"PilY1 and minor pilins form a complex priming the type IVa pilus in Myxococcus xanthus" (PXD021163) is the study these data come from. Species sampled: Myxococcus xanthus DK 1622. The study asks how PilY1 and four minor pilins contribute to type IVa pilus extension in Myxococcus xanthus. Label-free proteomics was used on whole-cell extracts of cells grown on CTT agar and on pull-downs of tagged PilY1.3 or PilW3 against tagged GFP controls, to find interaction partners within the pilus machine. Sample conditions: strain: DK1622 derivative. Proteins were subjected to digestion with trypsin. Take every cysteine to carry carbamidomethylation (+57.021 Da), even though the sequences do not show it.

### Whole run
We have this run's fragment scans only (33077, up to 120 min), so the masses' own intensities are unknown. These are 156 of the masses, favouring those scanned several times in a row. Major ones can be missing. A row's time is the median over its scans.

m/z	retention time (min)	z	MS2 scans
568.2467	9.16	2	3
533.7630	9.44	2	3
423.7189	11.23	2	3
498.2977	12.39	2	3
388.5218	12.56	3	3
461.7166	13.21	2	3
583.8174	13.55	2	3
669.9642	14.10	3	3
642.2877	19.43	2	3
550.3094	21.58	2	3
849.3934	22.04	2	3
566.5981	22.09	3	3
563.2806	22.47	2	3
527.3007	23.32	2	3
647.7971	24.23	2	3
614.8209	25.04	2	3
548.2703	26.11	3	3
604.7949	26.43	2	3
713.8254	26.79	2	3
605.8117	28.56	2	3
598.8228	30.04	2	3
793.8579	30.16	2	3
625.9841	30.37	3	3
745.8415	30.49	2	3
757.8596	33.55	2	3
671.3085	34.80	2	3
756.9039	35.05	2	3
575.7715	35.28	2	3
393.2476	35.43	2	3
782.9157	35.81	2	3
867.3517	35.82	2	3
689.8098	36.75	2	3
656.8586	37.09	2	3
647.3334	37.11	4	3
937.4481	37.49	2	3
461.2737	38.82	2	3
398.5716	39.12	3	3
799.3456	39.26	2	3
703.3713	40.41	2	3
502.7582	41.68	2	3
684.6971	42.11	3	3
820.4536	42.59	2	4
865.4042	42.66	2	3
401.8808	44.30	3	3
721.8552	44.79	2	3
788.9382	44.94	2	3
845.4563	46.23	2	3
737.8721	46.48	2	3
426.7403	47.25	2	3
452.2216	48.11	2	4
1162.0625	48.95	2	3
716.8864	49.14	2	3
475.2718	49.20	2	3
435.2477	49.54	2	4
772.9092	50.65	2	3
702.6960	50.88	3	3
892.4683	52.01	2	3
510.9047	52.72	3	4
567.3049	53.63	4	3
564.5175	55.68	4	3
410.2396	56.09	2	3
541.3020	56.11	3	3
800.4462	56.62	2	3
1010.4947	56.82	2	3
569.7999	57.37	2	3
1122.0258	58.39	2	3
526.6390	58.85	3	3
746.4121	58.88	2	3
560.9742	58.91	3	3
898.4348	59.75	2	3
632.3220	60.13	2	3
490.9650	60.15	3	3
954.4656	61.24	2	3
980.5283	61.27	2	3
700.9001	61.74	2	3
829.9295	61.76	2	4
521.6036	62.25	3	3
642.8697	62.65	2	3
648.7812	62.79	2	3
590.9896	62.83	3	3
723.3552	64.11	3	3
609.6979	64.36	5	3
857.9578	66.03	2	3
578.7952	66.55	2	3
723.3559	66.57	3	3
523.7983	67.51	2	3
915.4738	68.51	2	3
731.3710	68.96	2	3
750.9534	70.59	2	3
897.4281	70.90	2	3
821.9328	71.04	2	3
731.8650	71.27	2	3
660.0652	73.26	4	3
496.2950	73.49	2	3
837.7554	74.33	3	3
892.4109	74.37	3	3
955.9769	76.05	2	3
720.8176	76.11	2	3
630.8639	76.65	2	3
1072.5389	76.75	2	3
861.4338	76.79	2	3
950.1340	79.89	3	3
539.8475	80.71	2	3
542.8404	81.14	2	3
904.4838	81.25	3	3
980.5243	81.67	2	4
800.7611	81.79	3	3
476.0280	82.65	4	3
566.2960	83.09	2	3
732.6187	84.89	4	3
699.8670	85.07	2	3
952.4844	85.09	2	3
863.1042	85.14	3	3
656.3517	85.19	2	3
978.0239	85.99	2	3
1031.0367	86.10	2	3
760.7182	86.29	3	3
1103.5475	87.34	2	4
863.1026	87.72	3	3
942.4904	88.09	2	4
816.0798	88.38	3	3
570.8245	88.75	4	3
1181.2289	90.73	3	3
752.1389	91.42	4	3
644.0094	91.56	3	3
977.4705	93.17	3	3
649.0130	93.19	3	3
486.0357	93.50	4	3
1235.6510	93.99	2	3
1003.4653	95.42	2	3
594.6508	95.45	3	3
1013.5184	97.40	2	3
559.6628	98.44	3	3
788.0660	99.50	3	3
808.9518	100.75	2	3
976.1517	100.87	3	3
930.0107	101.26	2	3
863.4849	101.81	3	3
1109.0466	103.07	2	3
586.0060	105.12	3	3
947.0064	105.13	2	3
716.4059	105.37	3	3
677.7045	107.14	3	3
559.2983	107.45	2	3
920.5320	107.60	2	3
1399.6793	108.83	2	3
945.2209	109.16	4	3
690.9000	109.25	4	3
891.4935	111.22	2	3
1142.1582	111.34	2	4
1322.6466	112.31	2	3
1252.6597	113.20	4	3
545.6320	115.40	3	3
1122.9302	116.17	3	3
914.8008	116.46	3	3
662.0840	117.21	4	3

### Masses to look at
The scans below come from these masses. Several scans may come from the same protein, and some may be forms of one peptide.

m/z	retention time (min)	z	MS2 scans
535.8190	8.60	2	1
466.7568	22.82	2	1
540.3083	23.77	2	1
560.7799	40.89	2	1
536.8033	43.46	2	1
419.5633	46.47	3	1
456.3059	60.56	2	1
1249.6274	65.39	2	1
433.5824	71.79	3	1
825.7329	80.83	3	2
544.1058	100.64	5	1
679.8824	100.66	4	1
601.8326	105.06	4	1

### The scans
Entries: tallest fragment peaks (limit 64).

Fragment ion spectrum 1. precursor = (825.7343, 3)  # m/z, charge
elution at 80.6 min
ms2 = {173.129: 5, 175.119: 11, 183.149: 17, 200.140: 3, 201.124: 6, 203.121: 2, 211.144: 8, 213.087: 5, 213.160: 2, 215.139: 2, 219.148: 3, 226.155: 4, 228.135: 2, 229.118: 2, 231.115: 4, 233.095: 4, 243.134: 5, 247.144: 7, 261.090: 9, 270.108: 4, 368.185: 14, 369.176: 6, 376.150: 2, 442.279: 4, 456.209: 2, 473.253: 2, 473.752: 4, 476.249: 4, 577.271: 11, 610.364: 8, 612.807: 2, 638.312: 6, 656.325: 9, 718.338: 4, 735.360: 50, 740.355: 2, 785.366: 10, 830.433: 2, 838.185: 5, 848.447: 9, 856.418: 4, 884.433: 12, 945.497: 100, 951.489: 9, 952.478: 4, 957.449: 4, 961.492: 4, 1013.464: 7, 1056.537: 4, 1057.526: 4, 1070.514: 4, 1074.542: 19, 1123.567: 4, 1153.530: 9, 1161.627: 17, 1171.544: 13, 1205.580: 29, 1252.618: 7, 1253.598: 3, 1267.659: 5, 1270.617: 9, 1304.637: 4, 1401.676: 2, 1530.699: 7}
Assigned peaks:
175.119	y1 +R
638.312	y5
735.360	y6 +P
368.185	y6 2+
848.447	y7 +L
945.497	y8 +P
473.253	y8 2+
1074.542	y9 +E
1205.580	y10 +M
1304.637	y11 +V
226.155	b2 +PK
456.209	b4 +DD
656.325	b6 +SI
785.366	b7 +E
884.433	b8 +V
1171.544	b11 +EGT
1270.617	b12 +V
1530.699	b14 +ME
718.338	y6-NH3
1056.537	y9-H2O
1153.530	b11-H2O
577.271	b11-H2O 2+
1253.598	b12-NH3
173.129	int(SI-CO)
183.149	int(PL-CO)
201.124	int(SI)
203.121	int(VM-CO)
211.144	int(PL)
215.139	int(IE-CO)
229.118	int(EV)
231.115	int(VM)
233.095	int(ME-CO)
243.134	int(IE)
261.090	int(ME)
Candidate: PKDDSIEVEGTVMEPLPNAMFR
Chance of being right: 99%
Protein: Translation initiation factor IF-1 (infA, Q1D753)

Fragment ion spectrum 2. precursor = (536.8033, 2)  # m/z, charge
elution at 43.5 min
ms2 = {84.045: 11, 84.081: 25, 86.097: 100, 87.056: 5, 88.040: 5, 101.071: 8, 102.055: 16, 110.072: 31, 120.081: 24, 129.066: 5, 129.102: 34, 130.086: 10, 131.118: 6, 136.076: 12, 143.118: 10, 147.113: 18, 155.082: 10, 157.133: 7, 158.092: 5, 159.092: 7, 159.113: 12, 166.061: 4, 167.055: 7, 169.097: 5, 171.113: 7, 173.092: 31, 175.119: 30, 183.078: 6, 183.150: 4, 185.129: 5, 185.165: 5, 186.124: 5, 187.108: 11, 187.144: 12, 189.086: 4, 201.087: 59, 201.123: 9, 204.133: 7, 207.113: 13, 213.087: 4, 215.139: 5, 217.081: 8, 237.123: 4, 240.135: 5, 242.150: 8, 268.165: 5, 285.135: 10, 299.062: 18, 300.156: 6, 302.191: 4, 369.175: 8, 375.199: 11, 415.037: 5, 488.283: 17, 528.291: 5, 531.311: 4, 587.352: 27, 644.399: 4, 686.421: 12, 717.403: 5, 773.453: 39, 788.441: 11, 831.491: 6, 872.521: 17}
Assigned peaks:
175.119	y1 +R
375.199	y3 +AE
488.283	y4 +L
587.352	y5 +V
686.421	y6 +V
773.453	y7 +S
872.521	y8 +V
201.087	b2 +AE
300.156	b3 +V
158.092	y1-NH3
183.078	b2-H2O
369.175	b4-H2O
173.092	a2
528.291	prec-NH3 2+
157.133	int(LA-CO)
159.113	int(VS-CO)
169.097	int(VS-H2O)
185.129	int(LA)
187.108	int(VS)
84.045	E-H2O immonium
86.097	L/I immonium
102.055	E immonium
Candidate: AEVSVVLAER
Chance of being right: 99%
Protein: Uncharacterized protein (MXAN_5793, Q1D093)

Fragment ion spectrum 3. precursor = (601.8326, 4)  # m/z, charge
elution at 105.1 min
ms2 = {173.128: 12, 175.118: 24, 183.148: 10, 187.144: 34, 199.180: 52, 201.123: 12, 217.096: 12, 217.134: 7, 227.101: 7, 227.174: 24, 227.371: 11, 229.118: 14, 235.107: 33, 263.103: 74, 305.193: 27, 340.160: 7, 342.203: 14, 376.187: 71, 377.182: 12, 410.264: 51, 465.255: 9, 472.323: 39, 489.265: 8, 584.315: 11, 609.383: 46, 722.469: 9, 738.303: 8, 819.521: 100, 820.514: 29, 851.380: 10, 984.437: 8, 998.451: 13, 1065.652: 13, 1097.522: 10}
Assigned peaks:
175.118	y1 +R
472.323	y4 +ALL
609.383	y5 +H
305.193	y5 2+
722.469	y6 +L
819.521	y7 +P
410.264	y7 2+
1065.652	y9 +FV
263.103	b2 +FD
376.187	b3 +L
489.265	b4 +L
235.107	a2
199.180	int(LL-CO)
201.123	int(DL-CO)
227.174	int(LL)
229.118	int(DL)
342.203	int(DLL)
Candidate: FDLLLGEEGHEVFVPLHALLR
Chance of being right: 90%
Protein: Uncharacterized protein (MXAN_5793, Q1D093)

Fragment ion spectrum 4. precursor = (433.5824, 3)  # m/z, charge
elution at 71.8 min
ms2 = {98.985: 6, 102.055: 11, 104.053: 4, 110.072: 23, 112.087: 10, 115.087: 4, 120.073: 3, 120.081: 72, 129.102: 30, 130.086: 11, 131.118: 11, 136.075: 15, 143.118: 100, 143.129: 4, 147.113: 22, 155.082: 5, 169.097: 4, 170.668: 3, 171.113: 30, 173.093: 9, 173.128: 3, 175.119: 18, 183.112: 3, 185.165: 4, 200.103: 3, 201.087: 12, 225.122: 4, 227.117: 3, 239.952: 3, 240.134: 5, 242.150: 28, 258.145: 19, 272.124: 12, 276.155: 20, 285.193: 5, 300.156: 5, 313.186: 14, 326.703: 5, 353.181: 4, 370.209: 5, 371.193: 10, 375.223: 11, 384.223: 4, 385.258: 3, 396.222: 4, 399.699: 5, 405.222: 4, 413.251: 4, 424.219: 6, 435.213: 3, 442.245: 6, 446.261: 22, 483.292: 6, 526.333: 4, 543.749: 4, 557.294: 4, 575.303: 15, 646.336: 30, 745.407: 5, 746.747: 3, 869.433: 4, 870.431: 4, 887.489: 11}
Assigned peaks:
147.113	y1 +K
276.155	y2 +E
375.223	y3 +V
446.261	y4 +A
575.303	y5 +E
646.336	y6 +A
745.407	y7 +V
887.489	y9 +AA
171.113	b2 +GI
483.292	b5 +IQA
129.102	y1-H2O
130.086	y1-NH3
258.145	y2-H2O
557.294	y5-H2O
143.118	a2
173.093	int(AE-CO)
200.103	int(QA)
201.087	int(AE)
242.150	int(IQ)
272.124	int(AEA)
300.156	int(VAE)
313.186	int(IQA)
370.209	int(QAAV)
371.193	int(AVAE)
384.223	int(IQAA)
102.055	E immonium
Candidate: GIIQAAVAEAVEK
Chance of being right: 99%
Protein: PspA (MXAN_1890, Q1DB38)

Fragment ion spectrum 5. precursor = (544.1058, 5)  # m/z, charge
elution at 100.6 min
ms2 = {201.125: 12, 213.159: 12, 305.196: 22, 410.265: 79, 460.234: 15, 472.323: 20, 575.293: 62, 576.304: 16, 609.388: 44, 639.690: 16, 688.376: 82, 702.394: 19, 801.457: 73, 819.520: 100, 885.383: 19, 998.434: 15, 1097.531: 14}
Compared with scan 3, the neutral mass is about 312.19 Da heavier. Shared peaks include that scan's y4, y5, y5 2+, y7 and y7 2+. Moved by the same mass: scan 3's b2 to 575.293 (b5 here), b3 to 688.376 (b6 here), b4 to 801.457 (b7 here).
Assigned peaks:
472.323	y4
609.388	y5 +H
305.196	y5 2+
819.520	y7 +PL
410.265	y7 2+
575.293	b5
688.376	b6 +L
801.457	b7 +L
Candidate: VGRFDLLLGEEGHEVFVPLHALLR
Chance of being right: 90%
Protein: Uncharacterized protein (MXAN_5793, Q1D093)

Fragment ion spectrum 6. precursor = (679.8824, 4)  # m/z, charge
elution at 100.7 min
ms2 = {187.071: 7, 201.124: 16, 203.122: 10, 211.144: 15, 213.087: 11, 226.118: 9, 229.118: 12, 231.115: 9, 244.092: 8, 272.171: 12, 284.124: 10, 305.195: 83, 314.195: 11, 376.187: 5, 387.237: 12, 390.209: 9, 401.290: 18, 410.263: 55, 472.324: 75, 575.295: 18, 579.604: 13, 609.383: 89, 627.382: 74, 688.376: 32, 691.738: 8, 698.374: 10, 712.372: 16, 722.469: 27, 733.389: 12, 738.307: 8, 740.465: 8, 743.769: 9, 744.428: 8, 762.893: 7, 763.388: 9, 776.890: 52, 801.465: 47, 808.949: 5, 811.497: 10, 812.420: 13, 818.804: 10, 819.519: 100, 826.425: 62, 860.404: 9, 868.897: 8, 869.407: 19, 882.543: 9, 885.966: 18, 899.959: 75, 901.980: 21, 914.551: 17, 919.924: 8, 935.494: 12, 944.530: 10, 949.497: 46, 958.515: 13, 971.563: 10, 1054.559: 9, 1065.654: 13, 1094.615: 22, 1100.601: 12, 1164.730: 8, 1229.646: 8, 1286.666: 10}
Same neutral mass as scan 5, at another charge and at about the same time. Shared peaks include scan 5's b5, b6, b7, y4, y5, y5 2+, y7 and y7 2+.
Assigned peaks:
401.290	y3 +LLR
472.324	y4 +A
609.383	y5 +H
305.195	y5 2+
722.469	y6 +L
819.519	y7 +P
410.263	y7 2+
1065.654	y9 +FV
1164.730	y10 +V
744.428	y13 2+ +GHE
808.949	y14 2+ +E
901.980	y16 2+ +GE
958.515	y17 2+ +L
575.295	b5
688.376	b6 +L
801.465	b7 +L
914.551	b8 +L
971.563	b9 +G
1100.601	b10 +E
1229.646	b11 +E
1286.666	b12 +G
712.372	b13 2+ +H
776.890	b14 2+ +E
826.425	b15 2+ +V
899.959	b16 2+ +F
949.497	b17 2+ +V
1054.559	b19 2+ +PL
187.071	int(GE)
201.124	int(DL-CO)
211.144	int(PL)
229.118	int(DL)
376.187	int(FDL)
Candidate: VGRFDLLLGEEGHEVFVPLHALLR
Chance of being right: 90%
Protein: Uncharacterized protein (MXAN_5793, Q1D093)

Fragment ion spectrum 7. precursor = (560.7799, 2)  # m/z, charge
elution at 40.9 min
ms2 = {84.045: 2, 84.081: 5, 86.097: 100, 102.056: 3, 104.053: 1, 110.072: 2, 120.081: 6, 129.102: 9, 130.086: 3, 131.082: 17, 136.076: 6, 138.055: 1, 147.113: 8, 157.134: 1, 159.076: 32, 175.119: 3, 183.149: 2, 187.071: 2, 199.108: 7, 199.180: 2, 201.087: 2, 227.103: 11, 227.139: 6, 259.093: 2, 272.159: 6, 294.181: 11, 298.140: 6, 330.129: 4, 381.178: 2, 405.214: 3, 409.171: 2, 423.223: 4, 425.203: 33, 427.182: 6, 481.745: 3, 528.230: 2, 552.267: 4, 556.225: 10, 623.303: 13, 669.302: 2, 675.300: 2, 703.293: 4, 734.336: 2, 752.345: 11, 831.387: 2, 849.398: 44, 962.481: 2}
Assigned peaks:
147.113	y1 +K
294.181	y2 +F
423.223	y3 +E
552.267	y4 +E
623.303	y5 +A
752.345	y6 +E
849.398	y7 +P
425.203	y7 2+
962.481	y8 +L
481.745	y8 2+
159.076	b2 +SA
272.159	b3 +L
129.102	y1-H2O
130.086	y1-NH3
405.214	y3-H2O
734.336	y6-H2O
831.387	y7-H2O
131.082	a2
199.108	int(PE-CO)
201.087	int(EA)
227.103	int(PE)
259.093	int(EE)
298.140	int(PEA)
330.129	int(EAE)
427.182	int(PEAE)
556.225	int(PEAEE)
703.293	int(PEAEEF)
84.045	E-H2O immonium
84.081	K-NH3 immonium
86.097	L/I immonium
102.056	E immonium
120.081	F immonium
Candidate: SALPEAEEFK
Chance of being right: 99%
Protein: Ferredoxin (MXAN_3051, Q1D7W4)

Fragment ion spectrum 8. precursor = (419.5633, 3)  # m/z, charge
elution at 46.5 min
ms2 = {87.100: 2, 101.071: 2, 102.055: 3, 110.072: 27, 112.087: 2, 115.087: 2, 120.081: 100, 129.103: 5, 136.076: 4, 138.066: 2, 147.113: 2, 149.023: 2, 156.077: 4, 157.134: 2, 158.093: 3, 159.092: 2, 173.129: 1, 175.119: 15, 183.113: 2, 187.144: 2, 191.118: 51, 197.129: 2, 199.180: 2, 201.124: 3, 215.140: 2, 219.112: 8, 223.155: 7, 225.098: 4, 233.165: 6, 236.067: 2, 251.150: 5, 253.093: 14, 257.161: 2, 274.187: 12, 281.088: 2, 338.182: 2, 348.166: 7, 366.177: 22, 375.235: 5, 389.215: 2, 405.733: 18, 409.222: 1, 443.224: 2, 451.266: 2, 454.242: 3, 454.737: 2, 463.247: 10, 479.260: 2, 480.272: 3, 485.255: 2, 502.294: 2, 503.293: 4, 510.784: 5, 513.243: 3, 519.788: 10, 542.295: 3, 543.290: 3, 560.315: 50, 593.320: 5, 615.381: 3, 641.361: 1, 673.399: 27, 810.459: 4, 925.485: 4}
Assigned peaks:
175.119	y1 +R
274.187	y2 +V
375.235	y3 +T
503.293	y4 +Q
560.315	y5 +G
673.399	y6 +I
810.459	y7 +H
405.733	y7 2+
925.485	y8 +D
463.247	y8 2+
519.788	y9 2+ +L
593.320	y10 2+ +F
219.112	b2 +AF
158.093	y1-NH3
257.161	y2-NH3
543.290	y5-NH3
454.242	y8-H2O 2+
454.737	y8-NH3 2+
510.784	y9-H2O 2+
191.118	a2
173.129	int(TV-CO)
183.113	int(TV-H2O)
201.124	int(TV)
223.155	int(HI-CO)
225.098	int(DH-CO)
251.150	int(HI)
253.093	int(DH)
366.177	int(LDH)
479.260	int(LDHI)
513.243	int(FLDH)
101.071	Q immonium
110.072	H immonium
112.087	R-NH3 immonium
120.081	F immonium
Candidate: AFLDHIGQTVR
Chance of being right: 99%
Protein: Uncharacterized protein (MXAN_5793, Q1D093)
Apparently also in the isolation window: KAQDVVILDVR (3+), giving y3 389.215, b4 443.224, b5 542.295, y5 615.381, b6 641.361

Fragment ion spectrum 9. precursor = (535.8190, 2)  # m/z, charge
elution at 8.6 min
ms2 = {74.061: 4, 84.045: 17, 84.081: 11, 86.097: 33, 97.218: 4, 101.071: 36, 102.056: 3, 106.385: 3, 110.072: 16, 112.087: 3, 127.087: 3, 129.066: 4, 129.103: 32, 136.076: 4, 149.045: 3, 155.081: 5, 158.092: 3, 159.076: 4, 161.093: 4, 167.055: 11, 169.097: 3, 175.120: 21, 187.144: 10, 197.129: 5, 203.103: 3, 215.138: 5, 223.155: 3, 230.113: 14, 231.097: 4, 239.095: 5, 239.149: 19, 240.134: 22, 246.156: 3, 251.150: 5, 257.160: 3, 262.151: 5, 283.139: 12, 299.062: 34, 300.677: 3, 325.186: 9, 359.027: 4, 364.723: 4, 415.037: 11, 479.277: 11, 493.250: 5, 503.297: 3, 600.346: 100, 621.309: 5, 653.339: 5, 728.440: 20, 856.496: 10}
Assigned peaks:
175.120	y1 +R
246.156	y2 +A
503.297	y5 +SAV
600.346	y6 +P
300.677	y6 2+
728.440	y7 +K
364.723	y7 2+
856.496	y8 +Q
479.277	y9 2+ +T
215.138	b2 +LT
158.092	y1-NH3
197.129	b2-H2O
325.186	b3-H2O
187.144	a2
159.076	int(SA)
230.113	int(TQ)
257.160	int(QK)
74.061	T immonium
84.045	Q-NH3 immonium
84.081	K-NH3 immonium
86.097	L/I immonium
101.071	Q immonium
112.087	R-NH3 immonium
Candidate: LTQKPSAVAR
Chance of being right: 99%
Protein: Uncharacterized protein (MXAN_5793, Q1D093)

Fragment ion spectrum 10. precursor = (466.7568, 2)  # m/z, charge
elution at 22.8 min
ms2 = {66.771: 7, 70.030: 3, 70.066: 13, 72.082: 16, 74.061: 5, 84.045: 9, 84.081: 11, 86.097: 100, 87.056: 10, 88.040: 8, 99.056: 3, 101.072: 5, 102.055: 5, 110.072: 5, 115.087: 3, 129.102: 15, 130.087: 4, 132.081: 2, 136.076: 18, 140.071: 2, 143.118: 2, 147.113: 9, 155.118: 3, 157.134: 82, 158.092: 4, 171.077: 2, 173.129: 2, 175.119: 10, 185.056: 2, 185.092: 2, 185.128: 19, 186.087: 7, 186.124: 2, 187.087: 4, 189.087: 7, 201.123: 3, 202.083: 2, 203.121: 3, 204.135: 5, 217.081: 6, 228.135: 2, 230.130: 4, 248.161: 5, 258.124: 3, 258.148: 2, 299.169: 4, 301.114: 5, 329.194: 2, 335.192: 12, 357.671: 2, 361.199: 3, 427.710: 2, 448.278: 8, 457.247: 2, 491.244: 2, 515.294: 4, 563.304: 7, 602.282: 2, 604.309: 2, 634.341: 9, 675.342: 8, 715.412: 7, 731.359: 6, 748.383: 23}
Assigned peaks:
147.113	y1 +K
248.161	y2 +T
335.192	y3 +S
448.278	y4 +L
563.304	y5 +D
634.341	y6 +A
748.383	y7 +N
185.128	b2 +AL
299.169	b3 +N
129.102	y1-H2O
130.087	y1-NH3
731.359	y7-NH3
157.134	a2
158.092	int(NA-CO)
171.077	int(ST-H2O)
173.129	int(LS-CO)
186.087	int(NA)
189.087	int(ST)
201.123	int(LS)
228.135	int(LN)
301.114	int(NAD)
74.061	T immonium
84.081	K-NH3 immonium
86.097	L/I immonium
87.056	N immonium
88.040	D immonium
Candidate: ALNADLSTK
Chance of being right: 99%
Protein: Ferredoxin (MXAN_3051, Q1D7W4)

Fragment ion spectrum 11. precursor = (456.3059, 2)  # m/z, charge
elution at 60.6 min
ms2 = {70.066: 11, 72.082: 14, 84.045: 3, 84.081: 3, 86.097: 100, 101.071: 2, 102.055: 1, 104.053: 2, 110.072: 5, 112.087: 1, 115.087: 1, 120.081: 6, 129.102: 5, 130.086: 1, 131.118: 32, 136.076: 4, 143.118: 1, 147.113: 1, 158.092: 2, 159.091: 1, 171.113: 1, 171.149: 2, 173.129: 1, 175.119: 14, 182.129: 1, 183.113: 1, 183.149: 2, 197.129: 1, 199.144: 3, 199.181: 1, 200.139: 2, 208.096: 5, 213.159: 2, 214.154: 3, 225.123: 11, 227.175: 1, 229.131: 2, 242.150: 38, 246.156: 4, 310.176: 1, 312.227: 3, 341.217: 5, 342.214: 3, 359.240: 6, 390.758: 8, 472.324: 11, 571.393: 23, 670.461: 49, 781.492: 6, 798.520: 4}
Assigned peaks:
175.119	y1 +R
246.156	y2 +A
359.240	y3 +L
472.324	y4 +L
571.393	y5 +V
670.461	y6 +V
798.520	y7 +Q
242.150	b2 +LQ
341.217	b3 +V
158.092	y1-NH3
229.131	y2-NH3
342.214	y3-NH3
781.492	y7-NH3
225.123	b2-NH3
214.154	a2
171.149	int(VV-CO)
199.144	int(VV)
199.181	int(LL-CO)
213.159	int(VL)
227.175	int(LL)
312.227	int(VVL)
72.082	V immonium
84.045	Q-NH3 immonium
86.097	L/I immonium
101.071	Q immonium
112.087	R-NH3 immonium
Candidate: LQVVLLAR
Chance of being right: 99%
Protein: Uncharacterized protein (MXAN_5793, Q1D093)

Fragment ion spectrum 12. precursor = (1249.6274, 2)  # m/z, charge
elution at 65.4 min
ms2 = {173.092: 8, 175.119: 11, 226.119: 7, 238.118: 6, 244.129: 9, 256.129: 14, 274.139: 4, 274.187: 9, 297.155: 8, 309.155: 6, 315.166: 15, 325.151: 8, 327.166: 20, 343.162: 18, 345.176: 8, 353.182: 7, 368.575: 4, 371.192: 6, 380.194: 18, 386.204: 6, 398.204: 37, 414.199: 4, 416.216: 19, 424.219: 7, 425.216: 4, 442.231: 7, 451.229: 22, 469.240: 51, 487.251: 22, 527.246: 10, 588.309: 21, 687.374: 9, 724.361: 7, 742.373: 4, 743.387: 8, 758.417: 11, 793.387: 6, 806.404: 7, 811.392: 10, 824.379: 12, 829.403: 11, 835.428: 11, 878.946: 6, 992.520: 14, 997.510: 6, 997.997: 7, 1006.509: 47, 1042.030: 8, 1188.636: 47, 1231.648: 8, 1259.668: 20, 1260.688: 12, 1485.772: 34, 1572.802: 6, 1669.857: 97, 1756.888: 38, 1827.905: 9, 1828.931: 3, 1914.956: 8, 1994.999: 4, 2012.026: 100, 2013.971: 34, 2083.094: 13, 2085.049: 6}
Assigned peaks:
175.119	y1 +R
274.187	y2 +V
588.309	y5 +GQE
687.374	y6 +V
758.417	y7 +A
992.520	y9 +SF
1188.636	y11 +PV
1259.668	y12 +A
1485.772	y14 +PE
743.387	y14 2+
1572.802	y15 +S
1669.857	y16 +P
835.428	y16 2+
1756.888	y17 +S
878.946	y17 2+
1914.956	y19 +SA
2012.026	y20 +P
1006.509	y20 2+
1042.030	y21 2+ +A
173.092	b2 +TA
274.139	b3 +T
345.176	b4 +A
416.216	b5 +A
487.251	b6 +A
742.373	b9 +PSA
829.403	b10 +S
386.204	y3-NH3
1994.999	y20-NH3
997.510	y20-H2O 2+
997.997	y20-NH3 2+
256.129	b3-H2O
327.166	b4-H2O
398.204	b5-H2O
469.240	b6-H2O
724.361	b9-H2O
811.392	b10-H2O
226.119	int(ATA-H2O)
244.129	int(ATA)
315.166	int(ATAA)
343.162	int(PSAS)
414.199	int(VGQE)
527.246	int(PSASPS)
Candidate: TATAAAPSASPSPEAPVSFAVGQEVR
Chance of being right: 99%
Protein: PspA (MXAN_1890, Q1DB38)

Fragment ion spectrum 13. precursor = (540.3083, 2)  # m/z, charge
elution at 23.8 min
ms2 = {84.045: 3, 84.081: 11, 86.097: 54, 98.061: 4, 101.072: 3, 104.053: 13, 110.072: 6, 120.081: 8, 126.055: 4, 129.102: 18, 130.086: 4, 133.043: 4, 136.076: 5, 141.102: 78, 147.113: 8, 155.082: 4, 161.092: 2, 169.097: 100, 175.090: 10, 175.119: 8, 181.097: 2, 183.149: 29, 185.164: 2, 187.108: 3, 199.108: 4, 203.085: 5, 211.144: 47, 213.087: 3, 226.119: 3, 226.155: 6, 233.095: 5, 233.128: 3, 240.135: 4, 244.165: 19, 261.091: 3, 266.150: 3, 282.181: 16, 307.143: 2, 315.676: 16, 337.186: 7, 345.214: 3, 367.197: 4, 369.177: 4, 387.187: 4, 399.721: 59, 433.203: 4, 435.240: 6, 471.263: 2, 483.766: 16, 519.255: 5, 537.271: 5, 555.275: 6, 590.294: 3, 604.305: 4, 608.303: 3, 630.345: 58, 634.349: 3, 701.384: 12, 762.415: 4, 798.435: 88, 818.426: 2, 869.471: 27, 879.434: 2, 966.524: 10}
Assigned peaks:
147.113	y1 +K
244.165	y2 +P
345.214	y3 +T
630.345	y6 +PTS
315.676	y6 2+
701.384	y7 +A
798.435	y8 +P
399.721	y8 2+
869.471	y9 +A
435.240	y9 2+
966.524	y10 +P
483.766	y10 2+
211.144	b2 +IP
282.181	b3 +A
129.102	y1-H2O
130.086	y1-NH3
226.155	y2-H2O
183.149	a2
141.102	int(PA-CO)
169.097	int(PA)
181.097	int(PT-H2O)
199.108	int(PT)
240.135	int(APA)
266.150	int(PAP)
337.186	int(PAPA)
367.197	int(PAPT)
387.187	int(PTST)
555.275	int(PAPTST)
84.081	K-NH3 immonium
86.097	L/I immonium
Candidate: IPAPAPTSTPK
Chance of being right: 99%
Protein: PspA (MXAN_1890, Q1DB38)

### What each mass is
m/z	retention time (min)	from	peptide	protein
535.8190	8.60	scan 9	LTQKPSAVAR	Uncharacterized protein (Q1D093)
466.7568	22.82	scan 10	ALNADLSTK	Ferredoxin (Q1D7W4)
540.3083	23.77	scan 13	IPAPAPTSTPK	PspA (Q1DB38)
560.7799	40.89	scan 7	SALPEAEEFK	Ferredoxin (Q1D7W4)
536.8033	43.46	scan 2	AEVSVVLAER	Uncharacterized protein (Q1D093)
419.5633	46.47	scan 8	AFLDHIGQTVR	Uncharacterized protein (Q1D093)
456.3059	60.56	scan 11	LQVVLLAR	Uncharacterized protein (Q1D093)
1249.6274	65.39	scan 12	TATAAAPSASPSPEAPVSFAVGQEVR	PspA (Q1DB38)
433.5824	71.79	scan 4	GIIQAAVAEAVEK	PspA (Q1DB38)
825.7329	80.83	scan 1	PKDDSIEVEGTVMEPLPNAMFR	infA
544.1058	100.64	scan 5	VGRFDLLLGEEGHEVFVPLHALLR	Uncharacterized protein (Q1D093)
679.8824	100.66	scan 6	VGRFDLLLGEEGHEVFVPLHALLR	Uncharacterized protein (Q1D093)
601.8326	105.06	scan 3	FDLLLGEEGHEVFVPLHALLR	Uncharacterized protein (Q1D093)

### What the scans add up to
- Scans 2, 3, 5, 6, 8, 9 and 11: 6 peptides of Uncharacterized protein (MXAN_5793, Q1D093). These scans cover residues 250-259, 284-291, 308-317, 329-339 and 355-378 of its 395 residues.
- Scans 4, 12 and 13: 3 peptides of PspA (MXAN_1890, Q1DB38). These scans cover residues 7-19, 68-78 and 117-142 of its 185 residues.
- Scans 7 and 10: 2 peptides of Ferredoxin (MXAN_3051, Q1D7W4). These scans cover residues 70-78 and 87-96 of its 111 residues.